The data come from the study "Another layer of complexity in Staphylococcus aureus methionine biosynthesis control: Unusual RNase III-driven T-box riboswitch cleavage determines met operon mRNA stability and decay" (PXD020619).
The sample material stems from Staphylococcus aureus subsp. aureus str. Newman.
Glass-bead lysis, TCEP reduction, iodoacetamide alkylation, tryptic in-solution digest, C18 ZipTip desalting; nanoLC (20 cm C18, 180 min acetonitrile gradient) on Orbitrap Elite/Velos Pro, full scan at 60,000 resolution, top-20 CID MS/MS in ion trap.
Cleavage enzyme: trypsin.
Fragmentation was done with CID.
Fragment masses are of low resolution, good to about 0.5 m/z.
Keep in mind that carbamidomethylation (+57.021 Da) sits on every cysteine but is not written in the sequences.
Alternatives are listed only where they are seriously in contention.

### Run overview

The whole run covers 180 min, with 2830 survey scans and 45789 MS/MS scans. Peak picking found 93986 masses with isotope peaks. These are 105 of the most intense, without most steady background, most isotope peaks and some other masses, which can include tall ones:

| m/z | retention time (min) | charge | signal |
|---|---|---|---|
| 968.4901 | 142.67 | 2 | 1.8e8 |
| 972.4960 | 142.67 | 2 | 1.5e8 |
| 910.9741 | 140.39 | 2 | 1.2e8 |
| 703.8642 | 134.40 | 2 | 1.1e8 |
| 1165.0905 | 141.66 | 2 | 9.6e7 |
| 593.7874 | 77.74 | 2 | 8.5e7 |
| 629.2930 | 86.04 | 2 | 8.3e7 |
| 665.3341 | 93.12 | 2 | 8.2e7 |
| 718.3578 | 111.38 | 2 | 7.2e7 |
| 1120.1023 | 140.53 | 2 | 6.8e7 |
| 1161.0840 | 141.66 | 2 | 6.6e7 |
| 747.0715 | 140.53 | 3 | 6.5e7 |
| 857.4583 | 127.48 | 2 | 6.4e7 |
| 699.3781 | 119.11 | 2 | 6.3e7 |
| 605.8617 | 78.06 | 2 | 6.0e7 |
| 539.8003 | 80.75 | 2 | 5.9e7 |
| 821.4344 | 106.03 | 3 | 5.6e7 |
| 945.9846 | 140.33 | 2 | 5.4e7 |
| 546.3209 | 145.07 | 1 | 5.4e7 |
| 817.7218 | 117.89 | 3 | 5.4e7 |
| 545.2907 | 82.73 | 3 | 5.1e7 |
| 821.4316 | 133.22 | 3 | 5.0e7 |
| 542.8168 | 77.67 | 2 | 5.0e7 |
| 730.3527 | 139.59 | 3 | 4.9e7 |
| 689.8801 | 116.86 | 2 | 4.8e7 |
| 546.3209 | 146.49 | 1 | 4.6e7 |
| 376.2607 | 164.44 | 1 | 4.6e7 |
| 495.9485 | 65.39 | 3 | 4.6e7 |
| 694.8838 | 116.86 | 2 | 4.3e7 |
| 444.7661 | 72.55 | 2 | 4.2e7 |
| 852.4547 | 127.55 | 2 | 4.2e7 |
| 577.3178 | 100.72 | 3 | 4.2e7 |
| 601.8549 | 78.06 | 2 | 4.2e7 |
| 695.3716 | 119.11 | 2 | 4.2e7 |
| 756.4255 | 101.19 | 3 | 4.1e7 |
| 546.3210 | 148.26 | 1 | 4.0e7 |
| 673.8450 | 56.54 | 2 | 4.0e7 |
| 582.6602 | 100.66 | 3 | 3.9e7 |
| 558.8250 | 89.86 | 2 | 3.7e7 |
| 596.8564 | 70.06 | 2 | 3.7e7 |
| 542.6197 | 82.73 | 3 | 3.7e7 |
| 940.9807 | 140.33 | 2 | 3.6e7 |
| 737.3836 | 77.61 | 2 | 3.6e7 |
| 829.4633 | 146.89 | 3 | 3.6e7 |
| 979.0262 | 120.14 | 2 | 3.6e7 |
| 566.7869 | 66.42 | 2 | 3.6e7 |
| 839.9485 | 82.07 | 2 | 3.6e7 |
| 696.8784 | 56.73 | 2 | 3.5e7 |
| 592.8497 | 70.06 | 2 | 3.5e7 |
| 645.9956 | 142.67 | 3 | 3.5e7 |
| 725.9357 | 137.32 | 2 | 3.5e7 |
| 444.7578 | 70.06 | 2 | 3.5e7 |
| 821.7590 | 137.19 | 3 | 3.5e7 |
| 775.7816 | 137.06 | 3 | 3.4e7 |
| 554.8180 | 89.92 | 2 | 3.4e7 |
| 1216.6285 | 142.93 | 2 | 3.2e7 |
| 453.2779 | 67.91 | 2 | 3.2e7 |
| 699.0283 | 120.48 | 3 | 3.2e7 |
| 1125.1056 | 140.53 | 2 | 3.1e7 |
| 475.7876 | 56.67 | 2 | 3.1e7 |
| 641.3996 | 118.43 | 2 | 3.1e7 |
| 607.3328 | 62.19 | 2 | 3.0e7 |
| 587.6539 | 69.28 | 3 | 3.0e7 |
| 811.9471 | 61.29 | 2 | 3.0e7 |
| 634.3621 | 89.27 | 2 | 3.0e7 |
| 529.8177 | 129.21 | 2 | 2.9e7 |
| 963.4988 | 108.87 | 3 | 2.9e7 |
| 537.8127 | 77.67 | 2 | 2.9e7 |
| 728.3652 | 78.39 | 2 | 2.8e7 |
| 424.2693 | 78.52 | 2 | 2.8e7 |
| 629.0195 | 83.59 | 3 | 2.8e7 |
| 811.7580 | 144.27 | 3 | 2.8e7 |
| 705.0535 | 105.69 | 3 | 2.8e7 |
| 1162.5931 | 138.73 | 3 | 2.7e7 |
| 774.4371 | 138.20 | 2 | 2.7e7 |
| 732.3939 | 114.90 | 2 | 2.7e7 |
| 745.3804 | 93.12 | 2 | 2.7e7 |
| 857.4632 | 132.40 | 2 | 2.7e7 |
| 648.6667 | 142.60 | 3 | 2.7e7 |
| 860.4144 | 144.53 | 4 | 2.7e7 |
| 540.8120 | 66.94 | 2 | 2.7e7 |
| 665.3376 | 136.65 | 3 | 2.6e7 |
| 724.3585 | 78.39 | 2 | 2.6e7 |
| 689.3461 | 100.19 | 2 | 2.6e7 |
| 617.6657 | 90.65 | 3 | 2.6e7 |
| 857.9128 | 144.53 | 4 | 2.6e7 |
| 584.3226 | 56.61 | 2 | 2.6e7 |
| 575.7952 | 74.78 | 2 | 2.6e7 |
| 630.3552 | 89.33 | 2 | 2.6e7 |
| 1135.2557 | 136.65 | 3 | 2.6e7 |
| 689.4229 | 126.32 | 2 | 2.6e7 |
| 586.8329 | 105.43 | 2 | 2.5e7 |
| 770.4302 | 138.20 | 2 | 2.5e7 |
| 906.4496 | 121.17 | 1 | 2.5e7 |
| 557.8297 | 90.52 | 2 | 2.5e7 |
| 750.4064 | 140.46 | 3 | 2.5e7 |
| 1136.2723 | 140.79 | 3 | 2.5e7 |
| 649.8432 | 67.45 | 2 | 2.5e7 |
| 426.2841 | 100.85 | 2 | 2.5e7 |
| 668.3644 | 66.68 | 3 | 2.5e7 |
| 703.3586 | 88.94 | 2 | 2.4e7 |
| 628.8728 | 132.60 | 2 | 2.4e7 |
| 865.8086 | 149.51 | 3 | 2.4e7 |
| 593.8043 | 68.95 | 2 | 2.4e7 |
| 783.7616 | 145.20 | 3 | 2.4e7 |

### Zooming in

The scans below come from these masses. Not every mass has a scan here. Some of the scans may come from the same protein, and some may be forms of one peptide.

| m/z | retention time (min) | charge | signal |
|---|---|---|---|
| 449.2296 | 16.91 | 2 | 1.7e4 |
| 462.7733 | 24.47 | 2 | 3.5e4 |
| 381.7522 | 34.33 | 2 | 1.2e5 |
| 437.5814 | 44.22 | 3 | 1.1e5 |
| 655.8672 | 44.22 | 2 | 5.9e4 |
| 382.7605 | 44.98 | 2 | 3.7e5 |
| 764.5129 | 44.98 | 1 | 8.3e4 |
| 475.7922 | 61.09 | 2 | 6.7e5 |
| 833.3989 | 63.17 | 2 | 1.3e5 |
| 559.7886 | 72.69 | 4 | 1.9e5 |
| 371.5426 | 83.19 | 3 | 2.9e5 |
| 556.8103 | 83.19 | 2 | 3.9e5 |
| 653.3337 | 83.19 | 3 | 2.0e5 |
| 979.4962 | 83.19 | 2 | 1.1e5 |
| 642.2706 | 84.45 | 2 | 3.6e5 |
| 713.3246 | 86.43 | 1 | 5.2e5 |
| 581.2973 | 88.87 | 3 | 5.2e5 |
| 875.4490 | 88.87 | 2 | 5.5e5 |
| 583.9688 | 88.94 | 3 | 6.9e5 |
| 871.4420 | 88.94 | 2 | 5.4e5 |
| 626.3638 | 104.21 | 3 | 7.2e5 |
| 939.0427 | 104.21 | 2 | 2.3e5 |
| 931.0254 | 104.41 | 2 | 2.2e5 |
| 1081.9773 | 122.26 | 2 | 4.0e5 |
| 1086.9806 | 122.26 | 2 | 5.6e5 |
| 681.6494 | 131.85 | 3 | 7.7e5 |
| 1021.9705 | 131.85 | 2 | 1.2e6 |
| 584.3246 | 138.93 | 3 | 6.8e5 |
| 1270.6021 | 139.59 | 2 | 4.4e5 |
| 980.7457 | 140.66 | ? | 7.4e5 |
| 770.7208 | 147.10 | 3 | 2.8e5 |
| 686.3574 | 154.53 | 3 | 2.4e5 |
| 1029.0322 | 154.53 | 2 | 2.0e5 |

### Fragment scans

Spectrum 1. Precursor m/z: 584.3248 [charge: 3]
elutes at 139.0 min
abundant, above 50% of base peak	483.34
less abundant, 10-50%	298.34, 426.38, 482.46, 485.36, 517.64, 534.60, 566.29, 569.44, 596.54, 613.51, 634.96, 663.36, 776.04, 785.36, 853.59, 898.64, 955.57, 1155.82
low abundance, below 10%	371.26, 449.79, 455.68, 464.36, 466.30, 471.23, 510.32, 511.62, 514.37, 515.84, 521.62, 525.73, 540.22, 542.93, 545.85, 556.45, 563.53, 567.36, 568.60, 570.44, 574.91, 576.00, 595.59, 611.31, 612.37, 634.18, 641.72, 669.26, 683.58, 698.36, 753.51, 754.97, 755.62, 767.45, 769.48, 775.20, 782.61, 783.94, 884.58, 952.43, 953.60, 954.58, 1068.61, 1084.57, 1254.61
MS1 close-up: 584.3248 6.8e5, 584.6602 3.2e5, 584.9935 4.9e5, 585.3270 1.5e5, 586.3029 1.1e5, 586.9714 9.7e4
Top hit: LSPSEVTAIADALGQLR[Label:13C(6)15N(4)]
Chance of being right: 0.99
What each peak is:
426.38 → y(3)
483.34 → y(4)
596.54 → y(5)
782.61 → y(7)
853.59 → y(8)
776.04 → y(15)^2
514.37 → b(5)
613.51 → b(6)
898.64 → b(9)
449.79 → b(9)^2
485.36 → b(10)^2
1084.57 → b(11)
542.93 → b(11)^2
1155.82 → b(12)
634.96 → b(13)^2
663.36 → b(14)^2
783.94 → b(16)^2
569.44 → b(12)-H2O^2
775.20 → b(16)-H2O^2
298.34 → y(2) or b(3)

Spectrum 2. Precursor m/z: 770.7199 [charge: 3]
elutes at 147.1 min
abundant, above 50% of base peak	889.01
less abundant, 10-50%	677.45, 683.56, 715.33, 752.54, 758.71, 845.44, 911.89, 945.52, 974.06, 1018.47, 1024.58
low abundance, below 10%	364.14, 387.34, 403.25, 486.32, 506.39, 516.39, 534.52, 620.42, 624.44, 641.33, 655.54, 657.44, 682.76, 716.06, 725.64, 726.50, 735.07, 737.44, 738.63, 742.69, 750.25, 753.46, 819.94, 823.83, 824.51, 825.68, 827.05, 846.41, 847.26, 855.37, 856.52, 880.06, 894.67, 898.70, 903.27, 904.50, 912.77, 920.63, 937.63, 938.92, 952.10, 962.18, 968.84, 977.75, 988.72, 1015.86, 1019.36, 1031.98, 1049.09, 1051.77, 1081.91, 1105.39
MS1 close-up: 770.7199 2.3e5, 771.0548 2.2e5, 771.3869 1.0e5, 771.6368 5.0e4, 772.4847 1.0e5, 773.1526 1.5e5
Top hit: DFTGISFLNLVDFDALYGHR[Label:13C(6)15N(4)]
Chance of being right: 0.90
What each peak is:
715.33 → y(12)^2
845.44 → y(14)^2
889.01 → y(15)^2
945.52 → y(16)^2
974.06 → y(17)^2
1024.58 → y(18)^2
683.56 → y(18)^3
364.14 → b(3)
677.45 → y(18)-H2O^3

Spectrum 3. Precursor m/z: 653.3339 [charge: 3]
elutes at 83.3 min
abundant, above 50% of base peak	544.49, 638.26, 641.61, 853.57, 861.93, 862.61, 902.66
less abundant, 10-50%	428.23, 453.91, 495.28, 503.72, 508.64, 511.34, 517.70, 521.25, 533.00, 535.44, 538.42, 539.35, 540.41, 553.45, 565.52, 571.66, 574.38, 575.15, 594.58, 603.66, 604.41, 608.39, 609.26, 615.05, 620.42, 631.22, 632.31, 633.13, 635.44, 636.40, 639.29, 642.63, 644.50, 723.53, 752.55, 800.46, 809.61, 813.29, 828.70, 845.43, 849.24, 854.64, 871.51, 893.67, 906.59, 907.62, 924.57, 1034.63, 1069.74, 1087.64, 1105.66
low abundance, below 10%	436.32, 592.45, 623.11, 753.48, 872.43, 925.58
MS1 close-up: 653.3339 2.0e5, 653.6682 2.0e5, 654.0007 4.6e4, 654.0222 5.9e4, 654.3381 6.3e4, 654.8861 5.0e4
Top hit: DK[Label:13C(6)15N(2)]SGVFTGAYATNPLSGEK[Label:13C(6)15N(2)]
Chance of being right: 0.99
What each peak is:
428.23 → y(4)
638.26 → y(6)
752.55 → y(7)
853.57 → y(8)
924.57 → y(9)
1087.64 → y(10)
544.49 → y(10)^2
608.39 → y(12)^2
495.28 → b(5)
800.46 → b(8)
871.51 → b(9)
436.32 → b(9)^2
1034.63 → b(10)
1105.66 → b(11)
553.45 → b(11)^2
603.66 → b(12)^2
809.61 → b(16)^2
902.66 → b(18)^2
620.42 → y(6)-H2O
893.67 → b(18)-H2O^2
639.29 → y(6) M+1
753.48 → y(7) M+1
854.64 → y(8) M+1
872.43 → b(9) M+1
925.58 → y(9) M+1

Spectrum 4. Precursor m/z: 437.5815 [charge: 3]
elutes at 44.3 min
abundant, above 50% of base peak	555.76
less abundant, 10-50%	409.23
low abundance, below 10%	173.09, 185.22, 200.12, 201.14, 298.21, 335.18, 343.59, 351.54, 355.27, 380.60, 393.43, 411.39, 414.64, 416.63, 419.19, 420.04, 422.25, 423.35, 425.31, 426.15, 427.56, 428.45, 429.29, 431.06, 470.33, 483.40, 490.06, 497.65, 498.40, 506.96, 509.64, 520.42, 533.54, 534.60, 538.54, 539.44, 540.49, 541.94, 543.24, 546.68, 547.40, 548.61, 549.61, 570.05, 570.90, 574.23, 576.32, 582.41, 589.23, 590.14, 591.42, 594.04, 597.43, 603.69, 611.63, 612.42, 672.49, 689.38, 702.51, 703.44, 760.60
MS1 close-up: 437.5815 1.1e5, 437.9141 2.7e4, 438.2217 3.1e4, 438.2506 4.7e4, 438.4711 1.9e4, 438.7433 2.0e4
Top hit: SLDK[Label:13C(6)15N(2)]VYNQTVK[Label:13C(6)15N(2)]
Chance of being right: 0.99
What each peak is:
555.76 → y(9)^2
612.42 → y(10)^2
201.14 → b(2)
298.21 → b(3)-H2O
173.09 → a(2)

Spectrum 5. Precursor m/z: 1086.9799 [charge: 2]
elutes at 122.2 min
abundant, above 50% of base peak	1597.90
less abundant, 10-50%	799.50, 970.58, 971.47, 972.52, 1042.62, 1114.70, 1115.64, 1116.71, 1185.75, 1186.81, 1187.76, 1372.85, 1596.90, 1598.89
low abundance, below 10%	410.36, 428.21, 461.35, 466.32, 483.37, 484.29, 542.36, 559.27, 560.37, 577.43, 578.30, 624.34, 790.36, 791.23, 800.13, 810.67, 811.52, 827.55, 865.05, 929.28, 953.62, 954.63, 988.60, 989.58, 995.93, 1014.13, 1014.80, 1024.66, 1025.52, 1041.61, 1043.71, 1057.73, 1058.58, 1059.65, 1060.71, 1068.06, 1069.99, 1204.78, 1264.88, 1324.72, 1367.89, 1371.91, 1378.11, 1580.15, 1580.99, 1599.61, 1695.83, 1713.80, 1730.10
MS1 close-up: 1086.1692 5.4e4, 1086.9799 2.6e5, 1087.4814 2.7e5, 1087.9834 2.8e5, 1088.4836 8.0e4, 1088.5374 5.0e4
Top hit: ETNTMPQWAGSCWYYLR[Label:13C(6)15N(4)]
Chance of being right: 0.99
What each peak is:
461.35 → y(3)
810.67 → y(5)
970.58 → y(6)
1057.73 → y(7)
1114.70 → y(8)
1185.75 → y(9)
1371.91 → y(10)
1596.90 → y(12)
577.43 → b(5)
988.60 → b(8)
1059.65 → b(9)
1116.71 → b(10)
953.62 → y(6)-NH3
1041.61 → b(9)-H2O
1042.62 → b(9)-NH3
1186.81 → b(11)-NH3
1695.83 → b(14)-NH3
578.30 → b(5) M+1
811.52 → y(5) M+1
954.63 → y(6)-NH3 M+1
1043.71 → b(9)-NH3 M+1
1060.71 → b(9) M+1
1187.76 → b(11)-NH3 M+1

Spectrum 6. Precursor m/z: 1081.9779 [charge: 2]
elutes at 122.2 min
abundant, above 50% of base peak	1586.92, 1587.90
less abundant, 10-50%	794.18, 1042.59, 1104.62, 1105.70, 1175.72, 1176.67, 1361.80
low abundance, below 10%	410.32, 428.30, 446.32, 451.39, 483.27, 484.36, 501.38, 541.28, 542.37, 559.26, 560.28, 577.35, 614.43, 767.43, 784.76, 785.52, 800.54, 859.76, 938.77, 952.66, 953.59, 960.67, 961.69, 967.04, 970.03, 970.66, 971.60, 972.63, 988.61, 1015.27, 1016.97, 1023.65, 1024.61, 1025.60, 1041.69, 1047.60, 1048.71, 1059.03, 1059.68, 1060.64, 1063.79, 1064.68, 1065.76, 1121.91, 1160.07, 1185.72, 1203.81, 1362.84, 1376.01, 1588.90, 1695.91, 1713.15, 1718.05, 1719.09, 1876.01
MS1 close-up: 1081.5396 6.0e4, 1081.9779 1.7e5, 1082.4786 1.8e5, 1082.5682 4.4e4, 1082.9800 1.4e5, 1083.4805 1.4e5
Relative to scan 5, the neutral mass is about 10.00 Da lighter. Shared peaks include scan 5's b(5), b(8) and b(9). Moved by the same mass: that scan's y(3) to 451.39, y(5) to 800.54, y(6) to 960.67, y(7) to 1047.60, y(8) to 1104.62.
Top hit: ETNTMPQWAGSCWYYLR
Chance of being right: 0.99
What each peak is:
451.39 → y(3)
614.43 → y(4)
800.54 → y(5)
960.67 → y(6)
1047.60 → y(7)
1104.62 → y(8)
1175.72 → y(9)
1361.80 → y(10)
1586.92 → y(12)
794.18 → y(12)^2
1718.05 → y(13)
859.76 → y(13)^2
967.04 → y(15)^2
446.32 → b(4)
577.35 → b(5)
988.61 → b(8)
1059.68 → b(9)
428.30 → b(4)-H2O
559.26 → b(5)-H2O
970.66 → b(8)-H2O
971.60 → b(8)-NH3
1041.69 → b(9)-H2O
1042.59 → b(9)-NH3
1185.72 → b(11)-H2O
961.69 → y(6) M+1
972.63 → b(8)-NH3 M+1
1105.70 → y(8) M+1
1176.67 → y(9) M+1
1362.84 → y(10) M+1
1587.90 → y(12) M+1
1719.09 → y(13) M+1

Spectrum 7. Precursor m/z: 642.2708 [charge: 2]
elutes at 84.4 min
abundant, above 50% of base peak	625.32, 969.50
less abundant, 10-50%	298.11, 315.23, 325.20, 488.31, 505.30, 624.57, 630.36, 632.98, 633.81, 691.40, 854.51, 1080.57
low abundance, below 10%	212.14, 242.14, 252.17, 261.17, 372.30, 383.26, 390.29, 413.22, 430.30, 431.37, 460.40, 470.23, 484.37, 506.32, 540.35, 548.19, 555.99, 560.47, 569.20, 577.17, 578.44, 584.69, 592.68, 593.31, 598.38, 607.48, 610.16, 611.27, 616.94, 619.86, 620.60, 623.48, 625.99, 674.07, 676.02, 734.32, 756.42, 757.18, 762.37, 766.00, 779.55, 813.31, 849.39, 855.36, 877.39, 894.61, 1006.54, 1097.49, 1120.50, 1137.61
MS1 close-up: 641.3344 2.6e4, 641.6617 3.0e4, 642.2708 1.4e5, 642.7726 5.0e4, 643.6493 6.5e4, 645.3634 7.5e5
Top hit: WQDYWDENK
Chance of being right: 0.99
What each peak is:
261.17 → y(2)
390.29 → y(3)
505.30 → y(4)
691.40 → y(5)
854.51 → y(6)
969.50 → y(7)
1097.49 → y(8)
315.23 → b(2)
430.30 → b(3)
593.31 → b(4)
1137.61 → b(8)
372.30 → y(3)-H2O
488.31 → y(4)-NH3
1080.57 → y(8)-NH3
298.11 → b(2)-NH3
413.22 → b(3)-NH3
762.37 → b(5)-NH3
877.39 → b(6)-NH3
1120.50 → b(8)-NH3
506.32 → y(4) M+1
855.36 → y(6) M+1

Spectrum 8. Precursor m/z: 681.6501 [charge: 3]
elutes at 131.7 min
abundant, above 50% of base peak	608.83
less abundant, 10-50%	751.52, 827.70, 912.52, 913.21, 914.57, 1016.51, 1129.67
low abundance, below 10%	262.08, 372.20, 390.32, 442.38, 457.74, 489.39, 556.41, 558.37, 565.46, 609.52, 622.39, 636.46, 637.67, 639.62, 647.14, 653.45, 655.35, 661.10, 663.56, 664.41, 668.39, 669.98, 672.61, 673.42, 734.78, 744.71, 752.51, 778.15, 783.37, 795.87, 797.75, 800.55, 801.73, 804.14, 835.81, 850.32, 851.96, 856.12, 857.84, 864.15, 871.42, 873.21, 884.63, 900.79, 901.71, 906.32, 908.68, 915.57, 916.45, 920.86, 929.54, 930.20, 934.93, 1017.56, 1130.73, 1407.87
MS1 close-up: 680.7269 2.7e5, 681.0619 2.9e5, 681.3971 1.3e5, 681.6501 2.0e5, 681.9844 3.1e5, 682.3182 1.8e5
Top hit: NANEEELTDIYDFVQSR
Chance of being right: 0.99
What each peak is:
390.32 → y(3)
489.39 → y(4)
636.46 → y(5)
751.52 → y(6)
914.57 → y(7)
929.54 → y(15)^2
558.37 → b(5)
800.55 → b(7)
1016.51 → b(9)
1129.67 → b(10)
565.46 → b(10)^2
647.14 → b(11)^2
778.15 → b(13)^2
827.70 → b(14)^2
669.98 → y(11)-H2O^2
783.37 → b(7)-NH3
752.51 → y(6) M+1
915.57 → y(7) M+1
1017.56 → b(9) M+1
1130.73 → b(10) M+1

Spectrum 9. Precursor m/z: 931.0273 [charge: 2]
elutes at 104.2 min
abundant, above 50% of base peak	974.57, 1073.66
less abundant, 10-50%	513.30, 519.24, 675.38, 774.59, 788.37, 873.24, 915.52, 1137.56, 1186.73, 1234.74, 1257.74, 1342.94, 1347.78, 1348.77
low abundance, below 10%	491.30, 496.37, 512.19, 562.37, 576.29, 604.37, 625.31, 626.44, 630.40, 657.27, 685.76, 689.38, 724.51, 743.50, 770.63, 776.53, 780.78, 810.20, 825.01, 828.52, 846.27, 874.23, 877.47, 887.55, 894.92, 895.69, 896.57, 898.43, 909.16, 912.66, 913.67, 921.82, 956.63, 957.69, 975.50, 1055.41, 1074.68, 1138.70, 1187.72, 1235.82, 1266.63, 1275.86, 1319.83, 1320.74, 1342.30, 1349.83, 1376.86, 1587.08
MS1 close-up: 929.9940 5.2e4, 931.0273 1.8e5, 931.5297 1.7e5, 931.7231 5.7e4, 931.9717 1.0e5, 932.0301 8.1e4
Top hit: VLYDLAIVPTKEPFQK
Chance of being right: 0.99
What each peak is:
519.24 → y(4)
776.53 → y(6)
877.47 → y(7)
974.57 → y(8)
1073.66 → y(9)
1186.73 → y(10)
1257.74 → y(11)
743.50 → y(13)^2
825.01 → y(14)^2
491.30 → b(4)
604.37 → b(5)
675.38 → b(6)
788.37 → b(7)
887.55 → b(8)
1342.94 → b(12)
630.40 → y(5)-H2O
576.29 → a(5)
975.50 → y(8) M+1
1074.68 → y(9) M+1
1187.72 → y(10) M+1

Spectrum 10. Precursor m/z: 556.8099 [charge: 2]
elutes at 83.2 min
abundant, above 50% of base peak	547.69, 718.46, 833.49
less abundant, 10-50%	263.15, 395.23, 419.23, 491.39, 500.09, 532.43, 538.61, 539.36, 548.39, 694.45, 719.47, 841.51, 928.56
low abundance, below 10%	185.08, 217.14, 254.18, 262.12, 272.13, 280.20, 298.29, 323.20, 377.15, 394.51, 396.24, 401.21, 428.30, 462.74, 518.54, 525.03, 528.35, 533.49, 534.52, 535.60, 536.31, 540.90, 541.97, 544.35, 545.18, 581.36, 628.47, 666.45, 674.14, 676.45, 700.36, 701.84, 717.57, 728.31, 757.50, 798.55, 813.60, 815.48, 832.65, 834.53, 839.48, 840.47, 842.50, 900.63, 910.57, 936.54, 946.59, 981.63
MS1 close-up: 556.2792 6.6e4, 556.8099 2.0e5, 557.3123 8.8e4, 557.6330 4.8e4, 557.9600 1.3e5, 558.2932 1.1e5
Top hit: LR[Label:13C(6)15N(4)]DWLFSR[Label:13C(6)15N(4)]
Chance of being right: 0.99
What each peak is:
185.08 → y(1)
272.13 → y(2)
419.23 → y(3)
532.43 → y(4)
718.46 → y(5)
833.49 → y(6)
280.20 → b(2)
395.23 → b(3)
581.36 → b(4)
694.45 → b(5)
841.51 → b(6)
928.56 → b(7)
254.18 → y(2)-H2O
401.21 → y(3)-H2O
700.36 → y(5)-H2O
815.48 → y(6)-H2O
981.63 → y(7)-H2O
491.39 → y(7)-H2O^2
263.15 → b(2)-NH3
676.45 → b(5)-H2O
910.57 → b(7)-H2O
666.45 → a(5)
547.69 → parent-H2O^2
396.24 → b(3) M+1
533.49 → y(4) M+1
719.47 → y(5) M+1
834.53 → y(6) M+1
842.50 → b(6) M+1

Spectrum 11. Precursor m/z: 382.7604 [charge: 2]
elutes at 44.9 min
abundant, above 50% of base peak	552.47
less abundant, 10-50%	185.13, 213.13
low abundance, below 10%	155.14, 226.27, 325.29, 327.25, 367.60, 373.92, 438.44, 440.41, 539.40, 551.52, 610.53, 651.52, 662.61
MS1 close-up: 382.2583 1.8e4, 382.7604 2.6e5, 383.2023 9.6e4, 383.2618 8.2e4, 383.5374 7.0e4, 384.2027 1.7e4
Top hit: LVNIVAK[Label:13C(6)15N(2)]
Chance of being right: 0.99
What each peak is:
226.27 → y(2)
325.29 → y(3)
438.44 → y(4)
552.47 → y(5)
651.52 → y(6)
213.13 → b(2)
327.25 → b(3)
440.41 → b(4)
539.40 → b(5)
610.53 → b(6)
185.13 → a(2)
373.92 → parent-H2O^2

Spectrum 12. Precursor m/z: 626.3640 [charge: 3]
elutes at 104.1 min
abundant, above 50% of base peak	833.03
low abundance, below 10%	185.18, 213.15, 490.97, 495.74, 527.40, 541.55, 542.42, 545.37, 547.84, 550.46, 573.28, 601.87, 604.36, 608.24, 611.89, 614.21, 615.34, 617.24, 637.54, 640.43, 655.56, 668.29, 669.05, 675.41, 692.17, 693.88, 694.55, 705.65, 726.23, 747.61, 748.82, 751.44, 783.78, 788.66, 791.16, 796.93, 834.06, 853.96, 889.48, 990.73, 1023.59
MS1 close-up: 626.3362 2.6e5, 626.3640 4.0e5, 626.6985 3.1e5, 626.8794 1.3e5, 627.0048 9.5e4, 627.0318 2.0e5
Top hit: VLYDLAIVPTK[Label:13C(6)15N(2)]EPFQK[Label:13C(6)15N(2)]
Chance of being right: 0.99
What each peak is:
601.87 → y(10)^2
637.54 → y(11)^2
693.88 → y(12)^2
751.44 → y(13)^2
833.03 → y(14)^2
889.48 → y(15)^2
213.15 → b(2)

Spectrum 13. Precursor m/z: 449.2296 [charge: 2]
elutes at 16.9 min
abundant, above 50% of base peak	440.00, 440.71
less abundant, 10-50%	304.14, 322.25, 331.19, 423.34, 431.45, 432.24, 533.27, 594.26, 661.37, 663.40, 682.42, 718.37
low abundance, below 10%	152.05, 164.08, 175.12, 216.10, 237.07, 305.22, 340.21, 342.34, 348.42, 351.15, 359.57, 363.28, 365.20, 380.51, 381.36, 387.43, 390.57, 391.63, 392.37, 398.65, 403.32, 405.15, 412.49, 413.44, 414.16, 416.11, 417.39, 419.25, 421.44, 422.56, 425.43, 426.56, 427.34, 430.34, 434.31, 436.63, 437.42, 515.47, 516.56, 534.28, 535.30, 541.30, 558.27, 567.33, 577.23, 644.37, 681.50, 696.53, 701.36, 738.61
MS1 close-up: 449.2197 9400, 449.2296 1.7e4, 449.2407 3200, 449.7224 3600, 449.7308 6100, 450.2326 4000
Top hit: TNDNLGQK[Label:13C(6)15N(2)]
Chance of being right: 0.90
What each peak is:
340.21 → y(3)
567.33 → y(5)
682.42 → y(6)
216.10 → b(2)
331.19 → b(3)
558.27 → b(5)
322.25 → y(3)-H2O
541.30 → b(5)-NH3
440.00 → parent-H2O^2

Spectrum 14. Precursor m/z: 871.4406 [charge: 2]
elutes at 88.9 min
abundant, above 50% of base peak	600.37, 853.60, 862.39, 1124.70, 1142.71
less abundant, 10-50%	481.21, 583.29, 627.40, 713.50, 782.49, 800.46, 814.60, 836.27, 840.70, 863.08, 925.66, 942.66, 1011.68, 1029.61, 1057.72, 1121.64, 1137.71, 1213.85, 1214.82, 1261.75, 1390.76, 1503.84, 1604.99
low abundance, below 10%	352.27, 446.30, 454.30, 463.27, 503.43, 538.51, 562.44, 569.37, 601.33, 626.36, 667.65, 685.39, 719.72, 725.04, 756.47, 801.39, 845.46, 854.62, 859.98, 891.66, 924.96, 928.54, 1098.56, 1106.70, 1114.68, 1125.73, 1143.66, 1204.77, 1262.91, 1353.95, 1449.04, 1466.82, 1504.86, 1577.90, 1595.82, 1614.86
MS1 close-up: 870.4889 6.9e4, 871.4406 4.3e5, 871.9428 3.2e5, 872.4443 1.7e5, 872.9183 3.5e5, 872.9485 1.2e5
Top hit: HTLEGFDQTLPNLEK
Chance of being right: 0.99
What each peak is:
503.43 → y(4)
600.37 → y(5)
713.50 → y(6)
814.60 → y(7)
942.66 → y(8)
1057.72 → y(9)
1204.77 → y(10)
1261.75 → y(11)
1390.76 → y(12)
1503.84 → y(13)
1604.99 → y(14)
352.27 → b(3)
481.21 → b(4)
538.51 → b(5)
685.39 → b(6)
800.46 → b(7)
928.54 → b(8)
1029.61 → b(9)
1142.71 → b(10)
1353.95 → b(12)
1466.82 → b(13)
1595.82 → b(14)
925.66 → y(8)-NH3
463.27 → b(4)-H2O
782.49 → b(7)-H2O
1124.70 → b(10)-H2O
1577.90 → b(14)-H2O
1114.68 → a(10)
862.39 → parent-H2O^2
601.33 → y(5) M+1
801.39 → b(7) M+1
1125.73 → b(10)-H2O M+1
1143.66 → b(10) M+1
1262.91 → y(11) M+1
1504.86 → y(13) M+1

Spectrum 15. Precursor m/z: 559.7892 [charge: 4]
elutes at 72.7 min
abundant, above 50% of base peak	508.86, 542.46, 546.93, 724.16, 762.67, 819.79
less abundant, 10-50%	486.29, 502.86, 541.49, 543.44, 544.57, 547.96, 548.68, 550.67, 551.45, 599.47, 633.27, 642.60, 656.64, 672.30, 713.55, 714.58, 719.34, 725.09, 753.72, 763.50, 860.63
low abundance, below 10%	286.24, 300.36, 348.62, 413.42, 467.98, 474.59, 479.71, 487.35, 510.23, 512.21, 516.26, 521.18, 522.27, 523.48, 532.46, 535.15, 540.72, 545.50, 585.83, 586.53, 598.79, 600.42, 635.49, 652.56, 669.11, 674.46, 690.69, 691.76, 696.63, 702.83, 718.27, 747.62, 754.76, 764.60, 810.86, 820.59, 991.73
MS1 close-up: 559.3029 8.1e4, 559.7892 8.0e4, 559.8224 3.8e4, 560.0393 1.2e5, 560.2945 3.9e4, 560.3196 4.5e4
Top hit: SKGNVINPDDIVQSHGADTLR
Chance of being right: 0.99
What each peak is:
542.46 → y(10)^2
656.64 → y(12)^2
762.67 → y(14)^2
508.86 → y(14)^3
819.79 → y(15)^2
546.93 → y(15)^3
486.29 → b(5)
599.47 → b(6)
300.36 → b(6)^2
713.55 → b(7)
487.35 → b(5) M+1
714.58 → b(7) M+1

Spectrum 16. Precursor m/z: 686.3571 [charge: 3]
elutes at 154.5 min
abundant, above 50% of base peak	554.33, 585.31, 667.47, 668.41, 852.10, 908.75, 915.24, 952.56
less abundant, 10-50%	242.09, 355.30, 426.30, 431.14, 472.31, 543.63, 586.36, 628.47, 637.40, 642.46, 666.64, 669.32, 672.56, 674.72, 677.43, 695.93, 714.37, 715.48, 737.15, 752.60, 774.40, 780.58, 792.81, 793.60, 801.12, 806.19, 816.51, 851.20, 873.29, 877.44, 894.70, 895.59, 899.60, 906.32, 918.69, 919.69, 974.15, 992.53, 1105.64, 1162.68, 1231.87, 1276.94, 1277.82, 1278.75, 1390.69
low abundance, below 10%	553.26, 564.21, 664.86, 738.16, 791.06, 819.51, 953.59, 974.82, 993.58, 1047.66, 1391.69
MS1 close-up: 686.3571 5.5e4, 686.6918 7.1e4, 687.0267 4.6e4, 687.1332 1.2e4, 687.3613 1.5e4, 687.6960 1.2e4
Top hit: DLQDIEYDLGDLLQAISK[Label:13C(6)15N(2)]
Chance of being right: 0.99
What each peak is:
242.09 → y(2)
355.30 → y(3)
426.30 → y(4)
554.33 → y(5)
667.47 → y(6)
780.58 → y(7)
895.59 → y(8)
952.56 → y(9)
672.56 → y(12)^2
737.15 → y(13)^2
793.60 → y(14)^2
851.20 → y(15)^2
915.24 → y(16)^2
472.31 → b(4)
585.31 → b(5)
714.37 → b(6)
877.44 → b(7)
992.53 → b(8)
1105.64 → b(9)
553.26 → b(9)^2
1390.69 → b(12)
695.93 → b(12)^2
752.60 → b(13)^2
816.51 → b(14)^2
852.10 → b(15)^2
908.75 → b(16)^2
1047.66 → y(10)-H2O
899.60 → b(16)-H2O^2
1162.68 → b(10) or y(11)-H2O
586.36 → b(5) M+1
668.41 → y(6) M+1
715.48 → b(6) M+1
953.59 → y(9) M+1
993.58 → b(8) M+1
1391.69 → b(12) M+1

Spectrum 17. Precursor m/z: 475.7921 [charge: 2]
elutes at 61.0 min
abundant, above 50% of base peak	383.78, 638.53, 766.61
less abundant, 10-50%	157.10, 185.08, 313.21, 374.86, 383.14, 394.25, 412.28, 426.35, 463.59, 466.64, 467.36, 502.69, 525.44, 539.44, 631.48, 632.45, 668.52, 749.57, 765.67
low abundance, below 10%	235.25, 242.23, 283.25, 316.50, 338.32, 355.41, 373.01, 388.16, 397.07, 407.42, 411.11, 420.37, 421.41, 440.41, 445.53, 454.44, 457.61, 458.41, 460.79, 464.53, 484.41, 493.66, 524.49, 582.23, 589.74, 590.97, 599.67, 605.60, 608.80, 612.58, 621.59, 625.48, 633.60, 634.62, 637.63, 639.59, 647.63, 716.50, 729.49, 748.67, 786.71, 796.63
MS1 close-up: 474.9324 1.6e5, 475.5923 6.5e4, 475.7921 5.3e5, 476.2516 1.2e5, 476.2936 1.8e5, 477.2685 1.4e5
Top hit: AIQLLEQK[Label:13C(6)15N(2)]
Chance of being right: 0.99
What each peak is:
283.25 → y(2)
412.28 → y(3)
525.44 → y(4)
638.53 → y(5)
766.61 → y(6)
383.78 → y(6)^2
440.41 → y(7)^2
185.08 → b(2)
313.21 → b(3)
426.35 → b(4)
539.44 → b(5)
668.52 → b(6)
796.63 → b(7)
394.25 → y(3)-H2O
749.57 → y(6)-NH3
374.86 → y(6)-H2O^2
157.10 → a(2)
639.59 → y(5) M+1

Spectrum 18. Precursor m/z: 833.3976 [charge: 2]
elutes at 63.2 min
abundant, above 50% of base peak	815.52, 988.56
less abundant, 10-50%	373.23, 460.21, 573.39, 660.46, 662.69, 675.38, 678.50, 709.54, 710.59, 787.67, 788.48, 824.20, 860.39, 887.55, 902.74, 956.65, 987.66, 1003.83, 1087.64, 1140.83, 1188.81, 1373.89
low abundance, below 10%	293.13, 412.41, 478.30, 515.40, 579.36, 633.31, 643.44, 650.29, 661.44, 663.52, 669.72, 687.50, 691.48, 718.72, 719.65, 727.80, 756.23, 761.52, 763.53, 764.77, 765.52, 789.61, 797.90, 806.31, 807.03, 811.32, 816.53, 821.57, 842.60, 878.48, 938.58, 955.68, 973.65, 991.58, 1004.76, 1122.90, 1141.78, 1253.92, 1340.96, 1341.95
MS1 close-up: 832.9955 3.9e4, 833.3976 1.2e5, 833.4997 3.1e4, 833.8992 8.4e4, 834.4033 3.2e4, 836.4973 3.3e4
Top hit: YEGQTVTVLCEGSSK[Label:13C(6)15N(2)]
Chance of being right: 0.99
What each peak is:
515.40 → y(5)
675.38 → y(6)
788.48 → y(7)
887.55 → y(8)
988.56 → y(9)
1087.64 → y(10)
1188.81 → y(11)
1373.89 → y(13)
687.50 → y(13)^2
293.13 → b(2)
478.30 → b(4)
579.36 → b(5)
678.50 → b(6)
878.48 → b(8)
991.58 → b(9)
460.21 → b(4)-H2O
660.46 → b(6)-H2O
761.52 → b(7)-H2O
973.65 → b(9)-H2O
789.61 → y(7) M+1

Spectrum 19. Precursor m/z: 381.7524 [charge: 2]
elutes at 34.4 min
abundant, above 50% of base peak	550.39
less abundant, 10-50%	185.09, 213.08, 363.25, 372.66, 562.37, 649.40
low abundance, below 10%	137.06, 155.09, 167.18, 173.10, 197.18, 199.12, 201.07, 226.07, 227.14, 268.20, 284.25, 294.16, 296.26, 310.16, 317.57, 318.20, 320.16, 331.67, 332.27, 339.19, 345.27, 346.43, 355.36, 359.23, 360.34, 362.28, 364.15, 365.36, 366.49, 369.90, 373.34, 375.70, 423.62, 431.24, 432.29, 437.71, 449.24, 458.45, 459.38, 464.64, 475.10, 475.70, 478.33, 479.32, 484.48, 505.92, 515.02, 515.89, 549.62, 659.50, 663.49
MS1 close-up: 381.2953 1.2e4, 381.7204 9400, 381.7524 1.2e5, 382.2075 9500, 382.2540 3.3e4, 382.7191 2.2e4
Top hit: VIAVPQK[Label:13C(6)15N(2)]
Chance of being right: 0.95
What each peak is:
155.09 → y(1)
479.32 → y(4)
550.39 → y(5)
663.49 → y(6)
213.08 → b(2)
284.25 → b(3)
137.06 → y(1)-H2O
362.28 → y(3)-H2O
363.25 → y(3)-NH3
185.09 → a(2)
372.66 → parent-H2O^2
364.15 → y(3)-NH3 M+1

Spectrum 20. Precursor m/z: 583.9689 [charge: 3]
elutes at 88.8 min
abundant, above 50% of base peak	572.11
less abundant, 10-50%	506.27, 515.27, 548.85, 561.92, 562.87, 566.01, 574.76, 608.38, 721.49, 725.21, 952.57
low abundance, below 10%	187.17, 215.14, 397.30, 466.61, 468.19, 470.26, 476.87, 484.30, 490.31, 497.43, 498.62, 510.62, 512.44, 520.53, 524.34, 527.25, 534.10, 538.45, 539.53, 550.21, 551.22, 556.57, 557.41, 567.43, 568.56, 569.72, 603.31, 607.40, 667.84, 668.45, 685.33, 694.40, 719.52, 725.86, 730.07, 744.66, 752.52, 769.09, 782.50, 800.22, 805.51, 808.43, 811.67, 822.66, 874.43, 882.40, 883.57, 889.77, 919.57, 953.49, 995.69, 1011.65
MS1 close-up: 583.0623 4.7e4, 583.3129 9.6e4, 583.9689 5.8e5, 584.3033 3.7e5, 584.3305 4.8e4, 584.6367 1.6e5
Against scan 14, the neutral mass is about 8.02 Da heavier. Recurring here: scan 14's b(6) and b(7). Moved by the same mass: scan 14's y(5) to 608.38, y(6) to 721.49.
Top hit: HTLEGFDQTLPNLEK[Label:13C(6)15N(2)]
Chance of being right: 0.99
What each peak is:
397.30 → y(3)
608.38 → y(5)
721.49 → y(6)
685.33 → b(6)
800.22 → b(7)
515.27 → b(9)^2
572.11 → b(10)^2
506.27 → b(9)-H2O^2
562.87 → b(10)-H2O^2

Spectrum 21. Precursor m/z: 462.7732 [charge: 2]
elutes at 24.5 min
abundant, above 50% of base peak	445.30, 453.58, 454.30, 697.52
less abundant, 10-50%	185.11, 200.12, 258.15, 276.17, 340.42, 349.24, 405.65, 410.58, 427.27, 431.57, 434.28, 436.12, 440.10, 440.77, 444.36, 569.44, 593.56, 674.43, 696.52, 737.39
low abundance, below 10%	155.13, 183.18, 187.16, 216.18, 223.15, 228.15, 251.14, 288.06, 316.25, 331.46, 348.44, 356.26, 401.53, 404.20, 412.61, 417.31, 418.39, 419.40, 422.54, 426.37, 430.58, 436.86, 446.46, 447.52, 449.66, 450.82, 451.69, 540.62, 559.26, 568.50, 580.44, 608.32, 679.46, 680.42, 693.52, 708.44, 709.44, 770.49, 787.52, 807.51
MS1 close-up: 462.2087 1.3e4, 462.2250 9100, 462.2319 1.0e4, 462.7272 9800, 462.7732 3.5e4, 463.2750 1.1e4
Top hit: NIQTFK[Label:13C(6)15N(2)]R[Label:13C(6)15N(4)]
Chance of being right: 0.95
What each peak is:
185.11 → y(1)
569.44 → y(4)
697.52 → y(5)
349.24 → y(5)^2
228.15 → b(2)
356.26 → b(3)
679.46 → y(5)-H2O
340.42 → y(5)-H2O^2
440.10 → b(4)-NH3
200.12 → a(2)
453.58 → parent-H2O^2

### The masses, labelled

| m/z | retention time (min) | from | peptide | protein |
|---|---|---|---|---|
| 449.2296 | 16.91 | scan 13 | TNDNLGQK[Label:13C(6)15N(2)] | leuS |
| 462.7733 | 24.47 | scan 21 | NIQTFK[Label:13C(6)15N(2)]R[Label:13C(6)15N(4)] | leuS |
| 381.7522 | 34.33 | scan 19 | VIAVPQK[Label:13C(6)15N(2)] | leuS |
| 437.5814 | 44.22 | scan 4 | SLDK[Label:13C(6)15N(2)]VYNQTVK[Label:13C(6)15N(2)] | leuS |
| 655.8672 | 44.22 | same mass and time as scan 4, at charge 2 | SLDK[Label:13C(6)15N(2)]VYNQTVK[Label:13C(6)15N(2)] | leuS |
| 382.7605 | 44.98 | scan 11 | LVNIVAK[Label:13C(6)15N(2)] | leuS |
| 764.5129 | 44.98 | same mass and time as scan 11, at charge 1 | LVNIVAK[Label:13C(6)15N(2)] | leuS |
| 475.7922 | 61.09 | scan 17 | AIQLLEQK[Label:13C(6)15N(2)] | leuS |
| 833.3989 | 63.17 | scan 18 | YEGQTVTVLCEGSSK[Label:13C(6)15N(2)] | miaB |
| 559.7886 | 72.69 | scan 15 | SKGNVINPDDIVQSHGADTLR | leuS |
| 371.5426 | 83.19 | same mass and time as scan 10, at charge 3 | LR[Label:13C(6)15N(4)]DWLFSR[Label:13C(6)15N(4)] | leuS |
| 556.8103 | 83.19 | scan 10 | LR[Label:13C(6)15N(4)]DWLFSR[Label:13C(6)15N(4)] | leuS |
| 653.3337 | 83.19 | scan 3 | DK[Label:13C(6)15N(2)]SGVFTGAYATNPLSGEK[Label:13C(6)15N(2)] | leuS |
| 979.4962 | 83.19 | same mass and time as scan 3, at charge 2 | DK[Label:13C(6)15N(2)]SGVFTGAYATNPLSGEK[Label:13C(6)15N(2)] | leuS |
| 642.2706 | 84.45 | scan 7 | WQDYWDENK | leuS |
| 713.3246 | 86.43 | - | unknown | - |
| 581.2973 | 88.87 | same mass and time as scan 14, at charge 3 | HTLEGFDQTLPNLEK | deoB |
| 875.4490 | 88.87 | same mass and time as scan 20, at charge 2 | HTLEGFDQTLPNLEK[Label:13C(6)15N(2)] | deoB |
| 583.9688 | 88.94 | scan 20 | HTLEGFDQTLPNLEK[Label:13C(6)15N(2)] | deoB |
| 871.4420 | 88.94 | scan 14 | HTLEGFDQTLPNLEK | deoB |
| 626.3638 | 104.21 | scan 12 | VLYDLAIVPTK[Label:13C(6)15N(2)]EPFQK[Label:13C(6)15N(2)] | leuS |
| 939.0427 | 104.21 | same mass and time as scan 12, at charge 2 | VLYDLAIVPTK[Label:13C(6)15N(2)]EPFQK[Label:13C(6)15N(2)] | leuS |
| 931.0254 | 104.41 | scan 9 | VLYDLAIVPTKEPFQK | leuS |
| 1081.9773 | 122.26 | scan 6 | ETNTMPQWAGSCWYYLR | leuS |
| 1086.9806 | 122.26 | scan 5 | ETNTMPQWAGSCWYYLR[Label:13C(6)15N(4)] | leuS |
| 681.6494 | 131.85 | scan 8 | NANEEELTDIYDFVQSR | Uncharacterized protein (A0A0H3KDS2) |
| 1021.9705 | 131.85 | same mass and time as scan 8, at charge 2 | NANEEELTDIYDFVQSR | Uncharacterized protein (A0A0H3KDS2) |
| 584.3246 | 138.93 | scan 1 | LSPSEVTAIADALGQLR[Label:13C(6)15N(4)] | Uncharacterized protein (A0A0H3KDS2) |
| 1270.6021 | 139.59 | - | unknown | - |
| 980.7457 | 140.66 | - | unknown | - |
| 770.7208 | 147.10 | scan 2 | DFTGISFLNLVDFDALYGHR[Label:13C(6)15N(4)] | deoB |
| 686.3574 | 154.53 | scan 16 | DLQDIEYDLGDLLQAISK[Label:13C(6)15N(2)] | miaB |
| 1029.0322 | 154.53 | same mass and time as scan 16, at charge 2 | DLQDIEYDLGDLLQAISK[Label:13C(6)15N(2)] | miaB |

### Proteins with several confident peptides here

- Scans 1 and 8: 2 peptides of Uncharacterized protein (NWMN_1818, A0A0H3KDS2). These scans cover residues 29-45 and 48-64 of its 66 residues.
- Scans 2, 14 and 20: 2 peptides of Phosphopentomutase (deoB, A6QDC3). These scans cover residues 37-51 and 273-292 of its 392 residues.
- Scans 3, 4, 5, 6, 7, 9, 10, 11, 12, 13, 15, 17, 19 and 21: 12 peptides of Leucine--tRNA ligase (leuS, A6QHU1). These scans cover residues 13-21, 25-32, 104-110, 300-318, 395-402, 413-420, 487-503, 548-563, 581-601, 653-663 and 792-805 of its 805 residues.
- Scans 16 and 18: 2 peptides of tRNA-2-methylthio-N(6)-dimethylallyladenosine synthase (miaB, A6QGJ1). These scans cover residues 275-292 and 444-458 of its 514 residues.